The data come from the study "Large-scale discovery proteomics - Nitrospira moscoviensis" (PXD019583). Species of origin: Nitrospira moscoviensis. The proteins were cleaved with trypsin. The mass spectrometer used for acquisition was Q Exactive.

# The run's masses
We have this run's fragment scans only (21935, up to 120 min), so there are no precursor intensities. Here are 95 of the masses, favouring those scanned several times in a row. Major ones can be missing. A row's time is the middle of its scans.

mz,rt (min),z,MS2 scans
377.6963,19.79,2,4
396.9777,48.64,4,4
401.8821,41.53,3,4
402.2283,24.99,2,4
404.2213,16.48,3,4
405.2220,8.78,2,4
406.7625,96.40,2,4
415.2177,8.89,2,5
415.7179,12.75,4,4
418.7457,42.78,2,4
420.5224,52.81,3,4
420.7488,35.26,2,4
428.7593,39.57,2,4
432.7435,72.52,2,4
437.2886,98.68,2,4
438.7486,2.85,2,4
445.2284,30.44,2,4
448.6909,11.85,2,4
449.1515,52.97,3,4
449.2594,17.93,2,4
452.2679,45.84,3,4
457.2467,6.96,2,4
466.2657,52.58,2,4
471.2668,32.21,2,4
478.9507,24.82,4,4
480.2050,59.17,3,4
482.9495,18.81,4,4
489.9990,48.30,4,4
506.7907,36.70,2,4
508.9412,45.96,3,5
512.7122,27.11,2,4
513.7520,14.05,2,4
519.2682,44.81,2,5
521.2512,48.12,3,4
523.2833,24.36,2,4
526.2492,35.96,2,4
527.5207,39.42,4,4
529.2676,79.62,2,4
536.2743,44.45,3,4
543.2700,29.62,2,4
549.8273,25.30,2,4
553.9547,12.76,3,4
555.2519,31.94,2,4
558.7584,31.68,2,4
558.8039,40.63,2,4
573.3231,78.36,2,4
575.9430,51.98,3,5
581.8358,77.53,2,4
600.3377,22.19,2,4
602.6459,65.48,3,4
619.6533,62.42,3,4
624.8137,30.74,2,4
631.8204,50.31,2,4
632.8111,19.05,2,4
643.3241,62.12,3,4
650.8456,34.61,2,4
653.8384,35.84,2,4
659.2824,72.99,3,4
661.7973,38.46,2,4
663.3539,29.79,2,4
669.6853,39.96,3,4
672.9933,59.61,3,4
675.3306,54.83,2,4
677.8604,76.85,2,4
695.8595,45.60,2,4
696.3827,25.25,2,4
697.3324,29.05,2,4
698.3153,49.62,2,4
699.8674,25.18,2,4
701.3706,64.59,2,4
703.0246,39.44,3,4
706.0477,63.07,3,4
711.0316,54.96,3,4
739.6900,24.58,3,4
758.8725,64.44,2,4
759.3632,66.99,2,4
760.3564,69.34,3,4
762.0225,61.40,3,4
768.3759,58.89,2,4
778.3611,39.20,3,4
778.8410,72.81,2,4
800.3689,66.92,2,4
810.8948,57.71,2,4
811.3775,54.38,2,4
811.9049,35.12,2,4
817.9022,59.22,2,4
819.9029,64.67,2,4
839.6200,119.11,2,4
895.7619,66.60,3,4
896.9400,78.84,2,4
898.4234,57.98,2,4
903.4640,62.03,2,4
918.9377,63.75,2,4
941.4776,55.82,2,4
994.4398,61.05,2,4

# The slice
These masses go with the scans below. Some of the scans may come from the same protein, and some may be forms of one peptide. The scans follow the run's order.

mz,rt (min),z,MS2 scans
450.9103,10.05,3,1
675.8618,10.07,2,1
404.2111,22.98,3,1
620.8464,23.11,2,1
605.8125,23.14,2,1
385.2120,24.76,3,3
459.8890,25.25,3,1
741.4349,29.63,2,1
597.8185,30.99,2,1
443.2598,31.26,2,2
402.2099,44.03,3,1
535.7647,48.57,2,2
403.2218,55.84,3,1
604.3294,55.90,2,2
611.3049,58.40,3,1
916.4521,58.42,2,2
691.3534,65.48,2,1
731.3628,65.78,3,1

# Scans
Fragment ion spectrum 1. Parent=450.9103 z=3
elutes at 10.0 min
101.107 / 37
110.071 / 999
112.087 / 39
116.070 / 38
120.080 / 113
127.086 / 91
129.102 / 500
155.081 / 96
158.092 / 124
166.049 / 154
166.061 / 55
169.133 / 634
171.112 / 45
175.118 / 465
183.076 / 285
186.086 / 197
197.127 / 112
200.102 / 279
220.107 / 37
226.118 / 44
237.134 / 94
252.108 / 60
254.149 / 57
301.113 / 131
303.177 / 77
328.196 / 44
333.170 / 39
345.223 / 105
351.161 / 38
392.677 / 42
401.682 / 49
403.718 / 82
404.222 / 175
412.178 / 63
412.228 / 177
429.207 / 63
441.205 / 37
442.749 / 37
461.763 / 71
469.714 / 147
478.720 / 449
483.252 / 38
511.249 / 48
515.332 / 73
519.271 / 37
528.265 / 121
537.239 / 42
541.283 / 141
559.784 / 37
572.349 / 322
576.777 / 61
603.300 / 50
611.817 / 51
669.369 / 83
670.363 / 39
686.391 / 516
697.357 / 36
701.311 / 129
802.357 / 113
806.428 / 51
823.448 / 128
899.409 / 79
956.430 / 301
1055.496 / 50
What each peak is: 175.118 [y1], 345.223 [y3], 515.332 [y5], 572.349 [y6], 686.391 [y7], 823.448 [y8], 412.228 [y8(2+)], 461.763 [y9(2+)], 519.271 [y10(2+)], 611.817 [y12(2+)], 429.207 [b4], 333.170 [b6(2+)], 158.092 [y1-17], 328.196 [y3-17], 669.369 [y7-17], 806.428 [y8-17], 403.718 [y8-17(2+)], 603.300 [y12-17(2+)], 226.118 [b2-17], 412.178 [b4-17], 511.249 [b5-17], 101.107 [a1], 171.112 [internal GI], 186.086 [internal NA], 237.134 [internal VH], 252.108 [internal HN], 301.113 [internal NAD], 110.071 [imm H], 112.087 [imm R-17]
Interpretation: KNADVHNGGIAVR (99%)
From: DNA-directed RNA polymerase subunit beta' (rpoC, A0A0K2G9J9)

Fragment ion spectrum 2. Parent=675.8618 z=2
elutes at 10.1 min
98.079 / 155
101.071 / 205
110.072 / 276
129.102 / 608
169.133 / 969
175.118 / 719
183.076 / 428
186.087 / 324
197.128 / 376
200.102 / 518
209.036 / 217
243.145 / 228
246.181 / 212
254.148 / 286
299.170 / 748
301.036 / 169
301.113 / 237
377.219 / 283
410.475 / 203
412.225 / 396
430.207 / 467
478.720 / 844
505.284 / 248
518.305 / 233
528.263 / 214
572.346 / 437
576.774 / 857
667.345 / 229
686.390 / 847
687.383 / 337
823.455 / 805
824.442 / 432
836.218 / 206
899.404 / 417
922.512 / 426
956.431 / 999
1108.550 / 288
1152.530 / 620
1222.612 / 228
Same neutral mass as scan 1, at another charge and at about the same time. Shared peaks include scan 1's y1, y6, y7, y8 and y8(2+).
What each peak is: 175.118 [y1], 572.346 [y6], 686.390 [y7], 823.455 [y8], 412.225 [y8(2+)], 922.512 [y9], 1222.612 [y12], 243.145 [b2], 528.263 [b5], 667.345 [prec-17(2+)], 299.170 [internal GGIA], 301.113 [internal NAD], 110.072 [imm H]
Interpretation: KNADVHNGGIAVR (99%)
From: DNA-directed RNA polymerase subunit beta' (rpoC, A0A0K2G9J9)

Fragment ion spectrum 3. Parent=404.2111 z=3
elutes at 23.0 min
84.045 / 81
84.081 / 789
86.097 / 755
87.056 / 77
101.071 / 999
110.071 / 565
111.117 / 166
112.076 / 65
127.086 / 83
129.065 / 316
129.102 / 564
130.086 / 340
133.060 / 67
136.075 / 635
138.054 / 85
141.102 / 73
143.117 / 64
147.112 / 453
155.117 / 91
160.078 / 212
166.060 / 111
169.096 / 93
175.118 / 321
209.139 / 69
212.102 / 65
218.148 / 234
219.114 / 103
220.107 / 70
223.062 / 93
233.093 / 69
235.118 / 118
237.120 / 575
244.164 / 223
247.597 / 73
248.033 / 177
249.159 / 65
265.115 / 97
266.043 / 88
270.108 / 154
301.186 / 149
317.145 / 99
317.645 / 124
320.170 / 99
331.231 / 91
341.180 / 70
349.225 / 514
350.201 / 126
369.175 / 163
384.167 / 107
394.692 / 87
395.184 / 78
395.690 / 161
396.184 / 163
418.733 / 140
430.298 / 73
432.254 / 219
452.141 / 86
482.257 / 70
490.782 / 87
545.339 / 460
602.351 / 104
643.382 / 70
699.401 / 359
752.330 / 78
What each peak is: 147.112 [y1], 218.148 [y2], 331.231 [y3], 430.298 [y4], 602.351 [y6], 699.401 [y7], 350.201 [y7(2+)], 418.733 [y8(2+)], 129.065 [b2], 129.102 [y1-18], 130.086 [y1-17], 212.102 [b3-64], 101.071 [a2], 270.108 [internal PGD], 369.175 [internal PGDV], 384.167 [internal M(ox)VH], 482.257 [internal PGDVL], 84.081 [imm K-17], 86.097 [imm L/I], 110.071 [imm H]
Interpretation: GAM(ox)VHPGDVLAK (99%)
From: DNA-directed RNA polymerase subunit beta' (rpoC, A0A0K2G9J9)

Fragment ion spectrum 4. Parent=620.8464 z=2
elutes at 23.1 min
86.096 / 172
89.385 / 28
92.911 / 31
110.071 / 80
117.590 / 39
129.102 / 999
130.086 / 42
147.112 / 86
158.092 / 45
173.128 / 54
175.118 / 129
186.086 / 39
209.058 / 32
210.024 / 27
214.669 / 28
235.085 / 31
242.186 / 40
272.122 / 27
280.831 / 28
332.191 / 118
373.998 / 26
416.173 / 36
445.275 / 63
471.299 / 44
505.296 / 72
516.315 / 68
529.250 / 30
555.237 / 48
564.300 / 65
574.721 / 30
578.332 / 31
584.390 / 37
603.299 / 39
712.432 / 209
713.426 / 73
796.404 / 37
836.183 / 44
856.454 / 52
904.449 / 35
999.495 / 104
What each peak is: 147.112 [y1], 332.191 [y3], 445.275 [y4], 516.315 [y5], 712.432 [y7], 999.495 [y10], 564.300 [y11(2+)], 242.186 [b2], 796.404 [b8], 129.102 [y1-18], 130.086 [y1-17], 416.173 [internal KDGD], 86.096 [imm L/I]
Interpretation: IKDGDPVALGQK (99%)
From: DNA-directed RNA polymerase subunit beta' (rpoC, A0A0K2G9J9)

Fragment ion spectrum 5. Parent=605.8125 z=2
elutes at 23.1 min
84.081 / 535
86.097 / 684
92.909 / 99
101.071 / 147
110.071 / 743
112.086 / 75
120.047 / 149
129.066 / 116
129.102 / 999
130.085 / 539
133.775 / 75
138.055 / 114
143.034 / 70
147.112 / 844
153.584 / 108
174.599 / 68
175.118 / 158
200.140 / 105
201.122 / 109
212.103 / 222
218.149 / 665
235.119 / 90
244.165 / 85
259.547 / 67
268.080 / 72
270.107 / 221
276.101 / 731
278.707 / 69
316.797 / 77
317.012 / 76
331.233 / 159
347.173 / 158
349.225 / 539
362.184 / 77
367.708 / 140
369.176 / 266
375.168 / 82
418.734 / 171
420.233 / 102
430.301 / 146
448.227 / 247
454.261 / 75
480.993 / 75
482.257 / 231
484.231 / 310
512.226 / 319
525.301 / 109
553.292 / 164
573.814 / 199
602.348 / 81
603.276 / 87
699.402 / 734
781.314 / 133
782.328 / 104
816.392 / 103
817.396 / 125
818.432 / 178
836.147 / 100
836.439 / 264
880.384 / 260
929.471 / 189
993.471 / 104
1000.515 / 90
The same neutral mass as scan 3, in a different charge state and at about the same time. Shared peaks include scan 3's b2, y1, y2, y3, y4, y6, y7 and y8(2+).
What each peak is: 147.112 [y1], 218.149 [y2], 331.233 [y3], 430.301 [y4], 602.348 [y6], 699.402 [y7], 418.734 [y8(2+)], 129.066 [b2], 276.101 [b3], 375.168 [b4], 512.226 [b5], 993.471 [b10], 129.102 [y1-18], 130.085 [y1-17], 200.140 [y2-18], 201.122 [y2-17], 212.103 [b3-64], 448.227 [b5-64], 816.392 [b9-64], 1000.515 [b11-64], 101.071 [a2], 347.173 [a4], 484.231 [a5], 573.814 [prec-64(2+)], 235.119 [internal HP], 270.107 [internal PGD], 369.176 [internal PGDV], 482.257 [internal PGDVL], 553.292 [internal PGDVLA], 84.081 [imm K-17], 86.097 [imm L/I], 110.071 [imm H]
Interpretation: GAM(ox)VHPGDVLAK (99%)
From: DNA-directed RNA polymerase subunit beta' (rpoC, A0A0K2G9J9)

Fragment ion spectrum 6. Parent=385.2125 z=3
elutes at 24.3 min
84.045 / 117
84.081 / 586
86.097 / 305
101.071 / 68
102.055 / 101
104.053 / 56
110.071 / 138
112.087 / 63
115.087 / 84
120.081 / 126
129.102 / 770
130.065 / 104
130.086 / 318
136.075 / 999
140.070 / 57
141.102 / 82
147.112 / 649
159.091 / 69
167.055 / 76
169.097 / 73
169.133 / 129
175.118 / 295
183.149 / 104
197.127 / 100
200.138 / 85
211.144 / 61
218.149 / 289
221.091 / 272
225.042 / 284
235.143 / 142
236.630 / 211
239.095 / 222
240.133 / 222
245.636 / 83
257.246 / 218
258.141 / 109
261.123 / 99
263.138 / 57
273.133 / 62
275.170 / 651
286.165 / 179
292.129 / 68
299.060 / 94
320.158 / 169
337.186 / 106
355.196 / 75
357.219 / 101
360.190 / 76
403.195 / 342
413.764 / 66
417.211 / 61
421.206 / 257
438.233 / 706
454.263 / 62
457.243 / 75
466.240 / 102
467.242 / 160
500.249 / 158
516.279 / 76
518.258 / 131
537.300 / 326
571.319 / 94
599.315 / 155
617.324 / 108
What each peak is: 147.112 [y1], 218.149 [y2], 275.170 [y3], 438.233 [y4], 537.300 [y5], 258.141 [b2], 421.206 [b3], 518.258 [b4], 617.324 [b5], 129.102 [y1-18], 130.086 [y1-17], 200.138 [y2-18], 240.133 [b2-18], 403.195 [b3-18], 500.249 [b4-18], 599.315 [b5-18], 102.055 [a1], 169.133 [internal PV-28], 197.127 [internal PV], 221.091 [internal YG], 235.143 [internal VY-28], 261.123 [internal YP], 263.138 [internal VY], 292.129 [internal YGA], 320.158 [internal VYG], 360.190 [internal YPV], 516.279 [internal PVVYG], 84.045 [imm E-18], 84.081 [imm K-17], 136.075 [imm Y]
Interpretation: EKYPVVYGAK (99%)
From: DNA-directed RNA polymerase subunit beta' (rpoC, A0A0K2G9J9)

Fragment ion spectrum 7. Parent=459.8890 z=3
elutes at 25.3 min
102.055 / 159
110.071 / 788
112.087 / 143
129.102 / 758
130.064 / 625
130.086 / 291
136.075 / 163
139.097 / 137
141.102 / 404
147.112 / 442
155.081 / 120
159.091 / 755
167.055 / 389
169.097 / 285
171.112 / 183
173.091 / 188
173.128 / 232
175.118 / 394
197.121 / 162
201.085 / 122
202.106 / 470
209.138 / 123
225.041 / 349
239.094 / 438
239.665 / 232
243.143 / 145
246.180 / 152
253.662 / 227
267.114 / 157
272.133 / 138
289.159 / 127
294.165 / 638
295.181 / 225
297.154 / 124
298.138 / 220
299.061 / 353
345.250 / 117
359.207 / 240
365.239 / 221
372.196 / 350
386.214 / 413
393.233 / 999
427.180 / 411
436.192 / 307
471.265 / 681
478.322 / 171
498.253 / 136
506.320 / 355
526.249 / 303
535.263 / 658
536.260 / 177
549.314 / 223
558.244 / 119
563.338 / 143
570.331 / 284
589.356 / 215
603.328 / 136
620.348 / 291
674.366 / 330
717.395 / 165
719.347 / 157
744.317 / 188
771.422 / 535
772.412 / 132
What each peak is: 175.118 [y1], 289.159 [y2], 436.192 [y3], 535.263 [y4], 243.143 [b2], 558.244 [b5], 744.317 [b6], 272.133 [y2-17], 372.196 [y3-64], 471.265 [y4-64], 570.331 [y5-64], 102.055 [imm E], 112.087 [imm R-17], 159.091 [imm W]
Interpretation: NKEGEWVVM(ox)NR (99%)
From: DNA-directed RNA polymerase subunit beta' (rpoC, A0A0K2G9J9)
Probably mixed in: RHVLTPAEEVVK/3 at m/z 459.93, with 147.112 [y1], 246.180 [y2], 294.165 [b2], 393.233 [b3], 603.328 [y5], 674.366 [y6], 771.422 [y7]

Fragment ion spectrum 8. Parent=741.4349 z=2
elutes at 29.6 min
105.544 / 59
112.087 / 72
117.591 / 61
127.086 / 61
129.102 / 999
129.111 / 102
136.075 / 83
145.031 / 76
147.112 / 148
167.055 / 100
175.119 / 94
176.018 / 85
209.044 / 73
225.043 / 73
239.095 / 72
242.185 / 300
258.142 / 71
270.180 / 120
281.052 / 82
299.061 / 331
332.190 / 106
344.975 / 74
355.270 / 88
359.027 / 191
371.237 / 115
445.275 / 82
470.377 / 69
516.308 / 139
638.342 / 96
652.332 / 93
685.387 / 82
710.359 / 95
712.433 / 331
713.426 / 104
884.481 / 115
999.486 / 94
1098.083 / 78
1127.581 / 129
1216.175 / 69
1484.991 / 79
Against scan 4, the neutral mass is about 241.18 Da heavier. The peaks in common include scan 4's b2, y1, y3, y4, y5 and y7.
What each peak is: 147.112 [y1], 332.190 [y3], 445.275 [y4], 516.308 [y5], 712.433 [y7], 884.481 [y9], 242.185 [b2], 355.270 [b3], 129.102 [y1-18], 258.142 [y2-17]
Interpretation: IKIKDGDPVALGQK (99%)
From: DNA-directed RNA polymerase subunit beta' (rpoC, A0A0K2G9J9)

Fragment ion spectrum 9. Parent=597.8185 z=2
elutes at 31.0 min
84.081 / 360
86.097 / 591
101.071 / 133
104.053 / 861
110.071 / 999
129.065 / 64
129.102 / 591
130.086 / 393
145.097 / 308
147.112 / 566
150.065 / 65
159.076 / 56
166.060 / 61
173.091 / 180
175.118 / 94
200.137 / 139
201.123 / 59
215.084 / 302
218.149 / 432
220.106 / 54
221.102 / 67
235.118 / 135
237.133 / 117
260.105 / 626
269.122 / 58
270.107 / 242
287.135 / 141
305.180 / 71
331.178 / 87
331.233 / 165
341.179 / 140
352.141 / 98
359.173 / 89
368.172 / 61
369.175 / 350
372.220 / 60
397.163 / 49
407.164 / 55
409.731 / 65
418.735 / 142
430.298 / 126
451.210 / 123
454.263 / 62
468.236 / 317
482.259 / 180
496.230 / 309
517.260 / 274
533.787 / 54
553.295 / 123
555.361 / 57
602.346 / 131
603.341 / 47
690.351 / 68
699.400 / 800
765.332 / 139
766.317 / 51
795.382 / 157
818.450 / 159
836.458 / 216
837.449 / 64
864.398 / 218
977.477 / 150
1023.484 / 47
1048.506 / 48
Relative to scan 5, the neutral mass is about 15.99 Da lighter. Shared peaks include that scan's b2, y1, y2, y3, y4, y6, y7 and y8(2+). Moved by the same mass: that scan's b3 to 260.105, b4 to 359.173, b5 to 496.230, b10 to 977.477.
What each peak is: 147.112 [y1], 218.149 [y2], 331.233 [y3], 430.298 [y4], 602.346 [y6], 699.400 [y7], 836.458 [y8], 418.735 [y8(2+)], 533.787 [y10(2+)], 129.065 [b2], 260.105 [b3], 359.173 [b4], 496.230 [b5], 765.332 [b8], 864.398 [b9], 977.477 [b10], 129.102 [y1-18], 130.086 [y1-17], 200.137 [y2-18], 201.123 [y2-17], 818.450 [y8-18], 409.731 [y8-18(2+)], 101.071 [a2], 331.178 [a4], 468.236 [a5], 235.118 [internal HP], 237.133 [internal VH], 270.107 [internal PGD], 368.172 [internal MVH], 369.175 [internal PGDV], 407.164 [internal HPGD], 482.259 [internal PGDVL], 553.295 [internal PGDVLA], 84.081 [imm K-17], 86.097 [imm L/I], 104.053 [imm M], 110.071 [imm H]
Interpretation: GAMVHPGDVLAK (99%)
From: DNA-directed RNA polymerase subunit beta' (rpoC, A0A0K2G9J9)

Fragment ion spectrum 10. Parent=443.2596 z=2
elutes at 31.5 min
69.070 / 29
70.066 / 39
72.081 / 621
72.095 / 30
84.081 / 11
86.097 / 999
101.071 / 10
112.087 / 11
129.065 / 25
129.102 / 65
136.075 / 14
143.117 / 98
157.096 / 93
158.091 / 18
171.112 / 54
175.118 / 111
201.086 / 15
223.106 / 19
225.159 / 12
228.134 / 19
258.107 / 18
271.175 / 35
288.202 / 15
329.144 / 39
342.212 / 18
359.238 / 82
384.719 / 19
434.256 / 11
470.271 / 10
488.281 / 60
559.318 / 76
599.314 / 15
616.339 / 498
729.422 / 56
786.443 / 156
What each peak is: 175.118 [y1], 288.202 [y2], 359.238 [y3], 488.281 [y4], 559.318 [y5], 616.339 [y6], 729.422 [y7], 786.443 [y8], 157.096 [b2], 158.091 [y1-17], 271.175 [y2-17], 342.212 [y3-17], 470.271 [y4-18], 599.314 [y6-17], 384.719 [y8-18(2+)], 129.102 [a2], 434.256 [prec-18(2+)], 101.071 [internal GA-28], 129.065 [internal GA], 143.117 [internal GI-28], 171.112 [internal GI], 201.086 [internal AE], 228.134 [internal GIG], 258.107 [internal GAE], 329.144 [internal GAEA], 72.081 [imm V], 86.097 [imm L/I], 112.087 [imm R-17]
Interpretation: VGIGAEAIR (99%)
From: DNA-directed RNA polymerase subunit beta' (rpoC, A0A0K2G9J9)

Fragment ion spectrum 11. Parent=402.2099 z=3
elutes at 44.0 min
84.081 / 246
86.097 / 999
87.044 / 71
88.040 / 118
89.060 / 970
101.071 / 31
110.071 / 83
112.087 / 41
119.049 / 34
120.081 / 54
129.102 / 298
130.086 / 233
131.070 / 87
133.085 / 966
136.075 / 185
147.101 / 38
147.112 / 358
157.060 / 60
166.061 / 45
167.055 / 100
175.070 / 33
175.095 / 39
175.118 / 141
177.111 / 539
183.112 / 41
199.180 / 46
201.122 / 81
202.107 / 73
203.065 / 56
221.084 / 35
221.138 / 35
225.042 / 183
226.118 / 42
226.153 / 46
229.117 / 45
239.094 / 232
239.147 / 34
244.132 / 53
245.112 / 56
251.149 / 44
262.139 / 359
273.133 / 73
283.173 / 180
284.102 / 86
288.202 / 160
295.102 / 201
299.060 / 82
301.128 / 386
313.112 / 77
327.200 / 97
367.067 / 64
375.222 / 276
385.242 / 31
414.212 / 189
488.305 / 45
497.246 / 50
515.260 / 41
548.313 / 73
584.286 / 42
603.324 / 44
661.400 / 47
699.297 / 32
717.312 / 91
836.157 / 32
What each peak is: 147.112 [y1], 262.139 [y2], 375.222 [y3], 488.305 [y4], 301.128 [b2], 414.212 [b3], 515.260 [b4], 717.312 [b6], 129.102 [y1-18], 130.086 [y1-17], 245.112 [y2-17], 497.246 [b4-18], 584.286 [b5-18], 273.133 [a2], 84.081 [imm K-17], 86.097 [imm L/I], 88.040 [imm D], 110.071 [imm H], 136.075 [imm Y]
Interpretation: YHLTSDLLDK (99%)
From: Uncharacterized protein (NITMOv2_1254, A0A0K2GAQ2)

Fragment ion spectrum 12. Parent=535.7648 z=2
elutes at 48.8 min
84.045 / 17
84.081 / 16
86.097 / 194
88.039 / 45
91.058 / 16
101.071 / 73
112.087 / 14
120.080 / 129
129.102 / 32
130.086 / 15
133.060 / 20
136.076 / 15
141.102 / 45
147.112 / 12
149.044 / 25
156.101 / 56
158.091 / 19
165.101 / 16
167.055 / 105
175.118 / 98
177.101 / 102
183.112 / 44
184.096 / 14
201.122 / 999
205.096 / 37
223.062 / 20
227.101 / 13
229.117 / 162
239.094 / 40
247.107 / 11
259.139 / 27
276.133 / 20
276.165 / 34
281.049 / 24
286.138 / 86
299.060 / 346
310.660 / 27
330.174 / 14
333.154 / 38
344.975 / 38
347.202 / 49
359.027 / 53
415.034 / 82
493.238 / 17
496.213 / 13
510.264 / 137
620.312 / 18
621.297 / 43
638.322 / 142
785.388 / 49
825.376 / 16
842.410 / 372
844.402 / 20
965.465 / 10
What each peak is: 175.118 [y1], 276.165 [y2], 347.202 [y3], 510.264 [y4], 638.322 [y5], 785.388 [y6], 842.410 [y7], 229.117 [b2], 286.138 [b3], 158.091 [y1-17], 259.139 [y2-17], 330.174 [y3-17], 493.238 [y4-17], 620.312 [y5-18], 621.297 [y5-17], 310.660 [y5-18(2+)], 825.376 [y7-17], 88.039 [a1], 201.122 [a2], 177.101 [internal GF-28], 205.096 [internal GF], 276.133 [internal FQ], 333.154 [internal GFQ], 496.213 [internal GFQY], 84.045 [imm Q-17], 86.097 [imm L/I], 101.071 [imm Q], 112.087 [imm R-17], 120.080 [imm F], 136.076 [imm Y]
Interpretation: DIGFQYATR (99%)
From: DNA-directed RNA polymerase subunit beta' (rpoC, A0A0K2G9J9)

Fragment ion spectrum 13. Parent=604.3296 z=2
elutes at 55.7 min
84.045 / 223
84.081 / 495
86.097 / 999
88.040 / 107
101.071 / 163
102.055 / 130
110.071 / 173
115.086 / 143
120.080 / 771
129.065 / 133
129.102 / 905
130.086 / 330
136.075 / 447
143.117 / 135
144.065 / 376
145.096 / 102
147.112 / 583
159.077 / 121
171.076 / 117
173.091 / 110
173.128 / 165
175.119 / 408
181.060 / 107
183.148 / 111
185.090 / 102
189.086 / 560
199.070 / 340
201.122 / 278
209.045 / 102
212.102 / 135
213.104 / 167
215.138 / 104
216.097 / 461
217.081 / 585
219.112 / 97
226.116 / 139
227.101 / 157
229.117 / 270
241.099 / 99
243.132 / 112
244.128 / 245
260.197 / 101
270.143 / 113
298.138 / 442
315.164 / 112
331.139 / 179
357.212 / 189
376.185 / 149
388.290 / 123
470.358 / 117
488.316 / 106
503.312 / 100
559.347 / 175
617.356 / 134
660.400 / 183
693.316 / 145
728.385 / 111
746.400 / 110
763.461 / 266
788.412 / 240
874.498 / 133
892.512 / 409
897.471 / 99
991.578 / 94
What each peak is: 147.112 [y1], 260.197 [y2], 388.290 [y3], 503.312 [y4], 763.461 [y6], 892.512 [y7], 991.578 [y8], 217.081 [b2], 129.102 [y1-18], 130.086 [y1-17], 874.498 [y7-18], 199.070 [b2-18], 298.138 [b3-18], 88.040 [a1], 189.086 [a2], 357.212 [internal LDK], 376.185 [internal VEF], 84.045 [imm E-18], 84.081 [imm K-17], 86.097 [imm L/I], 102.055 [imm E], 120.080 [imm F]
Interpretation: DTVEFLDKIK (99%)
From: DNA-directed RNA polymerase subunit beta' (rpoC, A0A0K2G9J9)

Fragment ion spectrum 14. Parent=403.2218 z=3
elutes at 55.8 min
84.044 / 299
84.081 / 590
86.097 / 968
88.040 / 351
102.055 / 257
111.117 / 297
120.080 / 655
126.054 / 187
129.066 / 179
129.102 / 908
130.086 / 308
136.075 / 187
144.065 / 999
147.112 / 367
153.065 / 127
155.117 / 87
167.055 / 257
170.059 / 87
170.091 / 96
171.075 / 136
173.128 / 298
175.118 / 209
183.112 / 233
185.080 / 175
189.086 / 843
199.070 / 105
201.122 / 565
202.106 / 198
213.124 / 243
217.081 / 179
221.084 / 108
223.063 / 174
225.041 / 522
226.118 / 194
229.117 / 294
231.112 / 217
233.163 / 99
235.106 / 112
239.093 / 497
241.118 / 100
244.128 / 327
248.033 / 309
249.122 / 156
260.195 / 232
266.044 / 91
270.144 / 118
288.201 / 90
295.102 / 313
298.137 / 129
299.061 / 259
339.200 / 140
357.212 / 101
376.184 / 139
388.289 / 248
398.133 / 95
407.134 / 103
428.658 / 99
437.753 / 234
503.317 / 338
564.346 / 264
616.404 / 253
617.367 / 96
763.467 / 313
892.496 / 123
Same neutral mass as scan 13, at another charge and at about the same time. Recurring here: that scan's b2, y1, y2, y3, y4 and y6.
What each peak is: 147.112 [y1], 260.195 [y2], 388.289 [y3], 503.317 [y4], 616.404 [y5], 763.467 [y6], 217.081 [b2], 129.102 [y1-18], 130.086 [y1-17], 437.753 [y7-18(2+)], 199.070 [b2-18], 298.137 [b3-18], 88.040 [a1], 189.086 [a2], 357.212 [internal LDK], 376.184 [internal VEF], 84.044 [imm E-18], 84.081 [imm K-17], 86.097 [imm L/I], 102.055 [imm E], 120.080 [imm F]
Interpretation: DTVEFLDKIK (99%)
From: DNA-directed RNA polymerase subunit beta' (rpoC, A0A0K2G9J9)

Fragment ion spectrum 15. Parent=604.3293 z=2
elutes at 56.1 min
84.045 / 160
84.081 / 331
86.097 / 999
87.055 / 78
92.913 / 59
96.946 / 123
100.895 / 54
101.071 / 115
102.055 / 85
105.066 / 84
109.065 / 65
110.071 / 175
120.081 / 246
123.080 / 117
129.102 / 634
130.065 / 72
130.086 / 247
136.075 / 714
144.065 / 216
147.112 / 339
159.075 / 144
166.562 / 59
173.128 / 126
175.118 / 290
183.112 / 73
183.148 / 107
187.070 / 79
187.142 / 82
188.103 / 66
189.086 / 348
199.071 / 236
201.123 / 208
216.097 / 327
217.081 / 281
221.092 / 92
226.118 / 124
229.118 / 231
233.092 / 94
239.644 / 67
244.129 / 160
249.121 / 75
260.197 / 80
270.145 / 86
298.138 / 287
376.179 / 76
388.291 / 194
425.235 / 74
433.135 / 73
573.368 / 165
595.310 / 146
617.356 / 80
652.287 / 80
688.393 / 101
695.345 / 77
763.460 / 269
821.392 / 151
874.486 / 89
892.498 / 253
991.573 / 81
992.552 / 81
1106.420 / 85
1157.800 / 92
Same neutral mass as scan 14, at another charge and at about the same time. The peaks in common include that scan's b2, y1, y2, y3 and y6.
What each peak is: 147.112 [y1], 260.197 [y2], 388.291 [y3], 763.460 [y6], 892.498 [y7], 991.573 [y8], 217.081 [b2], 129.102 [y1-18], 130.086 [y1-17], 199.071 [b2-18], 298.138 [b3-18], 189.086 [a2], 84.045 [imm E-18], 84.081 [imm K-17], 86.097 [imm L/I], 102.055 [imm E], 120.081 [imm F]
Interpretation: DTVEFLDKIK (99%)
From: DNA-directed RNA polymerase subunit beta' (rpoC, A0A0K2G9J9)

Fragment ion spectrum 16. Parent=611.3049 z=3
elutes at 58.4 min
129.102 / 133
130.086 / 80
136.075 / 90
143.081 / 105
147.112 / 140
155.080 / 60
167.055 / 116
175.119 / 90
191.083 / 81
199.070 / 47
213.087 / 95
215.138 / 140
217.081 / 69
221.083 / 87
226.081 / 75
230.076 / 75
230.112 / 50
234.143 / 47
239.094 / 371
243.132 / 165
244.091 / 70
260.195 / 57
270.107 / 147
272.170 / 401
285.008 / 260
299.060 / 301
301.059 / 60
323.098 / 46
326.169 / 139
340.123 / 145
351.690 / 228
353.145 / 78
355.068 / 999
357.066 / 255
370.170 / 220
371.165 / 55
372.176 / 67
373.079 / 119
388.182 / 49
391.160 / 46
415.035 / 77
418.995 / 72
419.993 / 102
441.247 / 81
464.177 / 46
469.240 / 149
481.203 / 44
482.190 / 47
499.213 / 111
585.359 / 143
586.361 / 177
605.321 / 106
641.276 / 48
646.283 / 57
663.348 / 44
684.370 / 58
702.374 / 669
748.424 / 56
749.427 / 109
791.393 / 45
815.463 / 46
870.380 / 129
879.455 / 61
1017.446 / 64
What each peak is: 147.112 [y1], 234.143 [y2], 605.321 [y6], 702.374 [y7], 351.690 [y7(2+)], 815.463 [y8], 243.132 [b2], 372.176 [b3], 641.276 [b6], 870.380 [b8], 1017.446 [b9], 129.102 [y1-18], 130.086 [y1-17], 684.370 [y7-18], 215.138 [a2], 270.107 [internal PGD], 370.170 [internal PGSQ], 469.240 [internal PGSQV], 499.213 [internal PGDTQ], 646.283 [internal PGDTQF]
Interpretation: IEEPGDTQFLPGSQVSK (99%)
From: DNA-directed RNA polymerase subunit beta' (rpoC, A0A0K2G9J9)

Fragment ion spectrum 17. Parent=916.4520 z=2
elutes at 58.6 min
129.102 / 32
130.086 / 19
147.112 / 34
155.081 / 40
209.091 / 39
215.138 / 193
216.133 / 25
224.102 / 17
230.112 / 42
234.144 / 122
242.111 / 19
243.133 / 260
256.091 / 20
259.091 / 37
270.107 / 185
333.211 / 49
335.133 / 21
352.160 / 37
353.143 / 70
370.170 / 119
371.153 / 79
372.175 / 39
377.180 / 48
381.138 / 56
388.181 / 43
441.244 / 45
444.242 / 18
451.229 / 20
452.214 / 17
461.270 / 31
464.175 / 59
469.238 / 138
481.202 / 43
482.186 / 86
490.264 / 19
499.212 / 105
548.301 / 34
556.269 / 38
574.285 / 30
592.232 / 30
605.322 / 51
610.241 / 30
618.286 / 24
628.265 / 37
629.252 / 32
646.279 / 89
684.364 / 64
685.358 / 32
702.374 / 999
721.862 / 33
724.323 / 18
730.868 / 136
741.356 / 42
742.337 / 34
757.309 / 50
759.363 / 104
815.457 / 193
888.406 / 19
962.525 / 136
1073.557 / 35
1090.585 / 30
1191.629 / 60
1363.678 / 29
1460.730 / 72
Same neutral mass as scan 16, at another charge and at about the same time. Recurring here: scan 16's b2, b3, y1, y2, y6, y7 and y8.
What each peak is: 147.112 [y1], 234.144 [y2], 333.211 [y3], 461.270 [y4], 548.301 [y5], 605.322 [y6], 702.374 [y7], 815.457 [y8], 962.525 [y9], 1090.585 [y10], 1191.629 [y11], 1363.678 [y13], 1460.730 [y14], 730.868 [y14(2+)], 243.133 [b2], 372.175 [b3], 129.102 [y1-18], 130.086 [y1-17], 216.133 [y2-18], 444.242 [y4-17], 684.364 [y7-18], 1073.557 [y10-17], 721.862 [y14-18(2+)], 215.138 [a2], 155.081 [internal PG], 224.102 [internal PGS-18], 230.112 [internal TQ], 242.111 [internal PGS], 259.091 [internal EE], 270.107 [internal PGD], 370.170 [internal PGSQ], 371.153 [internal PGDT], 377.180 [internal TQF], 469.238 [internal PGSQV], 490.264 [internal TQFL], 499.212 [internal PGDTQ], 556.269 [internal PGSQVS], 646.279 [internal PGDTQF]
Interpretation: IEEPGDTQFLPGSQVSK (99%)
From: DNA-directed RNA polymerase subunit beta' (rpoC, A0A0K2G9J9)

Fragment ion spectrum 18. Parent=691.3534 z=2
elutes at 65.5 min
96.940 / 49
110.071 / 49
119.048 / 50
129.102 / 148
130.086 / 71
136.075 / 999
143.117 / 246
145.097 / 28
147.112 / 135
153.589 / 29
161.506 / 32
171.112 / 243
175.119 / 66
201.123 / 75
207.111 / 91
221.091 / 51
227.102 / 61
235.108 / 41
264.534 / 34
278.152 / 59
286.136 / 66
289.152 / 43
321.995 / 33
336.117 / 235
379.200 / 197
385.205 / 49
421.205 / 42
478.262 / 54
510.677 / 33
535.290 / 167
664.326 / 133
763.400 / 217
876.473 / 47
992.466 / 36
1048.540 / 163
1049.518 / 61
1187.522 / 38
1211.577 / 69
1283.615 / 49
What each peak is: 147.112 [y1], 278.152 [y2], 379.200 [y3], 478.262 [y4], 535.290 [y5], 664.326 [y6], 763.400 [y7], 876.473 [y8], 1048.540 [y10], 1211.577 [y11], 171.112 [b2], 129.102 [y1-18], 130.086 [y1-17], 143.117 [a2], 201.123 [internal VT], 207.111 [internal AY-28], 221.091 [internal YG], 235.108 [internal AY], 286.136 [internal GDI], 336.117 [internal YGD], 385.205 [internal GDIV], 136.075 [imm Y]
Interpretation: VAYGDIVEGVTMK (99%)
From: DNA-directed RNA polymerase subunit beta' (rpoC, A0A0K2G9J9)

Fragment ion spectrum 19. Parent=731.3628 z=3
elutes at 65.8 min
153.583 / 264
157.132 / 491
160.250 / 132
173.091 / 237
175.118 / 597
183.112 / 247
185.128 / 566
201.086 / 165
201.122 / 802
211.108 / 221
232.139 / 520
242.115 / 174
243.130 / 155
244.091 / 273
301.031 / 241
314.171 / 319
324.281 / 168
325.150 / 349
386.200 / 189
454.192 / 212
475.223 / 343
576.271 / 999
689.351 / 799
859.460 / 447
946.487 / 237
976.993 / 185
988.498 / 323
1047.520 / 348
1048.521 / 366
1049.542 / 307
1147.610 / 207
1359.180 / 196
What each peak is: 175.118 [y1], 475.223 [y4], 576.271 [y5], 689.351 [y6], 859.460 [y8], 988.498 [y9], 211.108 [b2-18], 325.150 [b3-18], 454.192 [b4-18], 201.122 [a2], 173.091 [internal AE-28], 201.086 [internal AE], 243.130 [internal EI], 244.091 [internal NE], 386.200 [internal EKQ]
Interpretation: EVNEIEKQYAEGLITNGER (90%)
From: DNA-directed RNA polymerase subunit beta' (rpoC, A0A0K2G9J9)

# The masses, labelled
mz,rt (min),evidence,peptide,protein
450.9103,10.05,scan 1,KNADVHNGGIAVR,rpoC
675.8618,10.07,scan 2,KNADVHNGGIAVR,rpoC
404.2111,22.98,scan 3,GAM(ox)VHPGDVLAK,rpoC
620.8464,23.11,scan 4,IKDGDPVALGQK,rpoC
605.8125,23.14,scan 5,GAM(ox)VHPGDVLAK,rpoC
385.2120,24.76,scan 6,EKYPVVYGAK,rpoC
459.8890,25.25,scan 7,NKEGEWVVM(ox)NR,rpoC
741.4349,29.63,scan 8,IKIKDGDPVALGQK,rpoC
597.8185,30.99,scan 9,GAMVHPGDVLAK,rpoC
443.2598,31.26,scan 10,VGIGAEAIR,rpoC
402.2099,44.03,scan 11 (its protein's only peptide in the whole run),YHLTSDLLDK,Uncharacterized protein (A0A0K2GAQ2) (rests on one peptide)
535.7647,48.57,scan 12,DIGFQYATR,rpoC
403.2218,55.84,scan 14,DTVEFLDKIK,rpoC
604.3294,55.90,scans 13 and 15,DTVEFLDKIK,rpoC
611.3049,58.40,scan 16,IEEPGDTQFLPGSQVSK,rpoC
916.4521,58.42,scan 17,IEEPGDTQFLPGSQVSK,rpoC
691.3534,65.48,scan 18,VAYGDIVEGVTMK,rpoC
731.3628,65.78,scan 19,EVNEIEKQYAEGLITNGER,rpoC

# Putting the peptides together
- Scans 1, 2, 3, 4, 5, 6, 7, 8, 9, 10, 12, 13, 14, 15, 16, 17, 18 and 19: 12 peptides of DNA-directed RNA polymerase subunit beta' (rpoC, A0A0K2G9J9). These scans cover residues 179-187, 604-622, 648-666, 949-972, 987-1010, 1029-1041, 1102-1113 and 1255-1271 of its 1395 residues.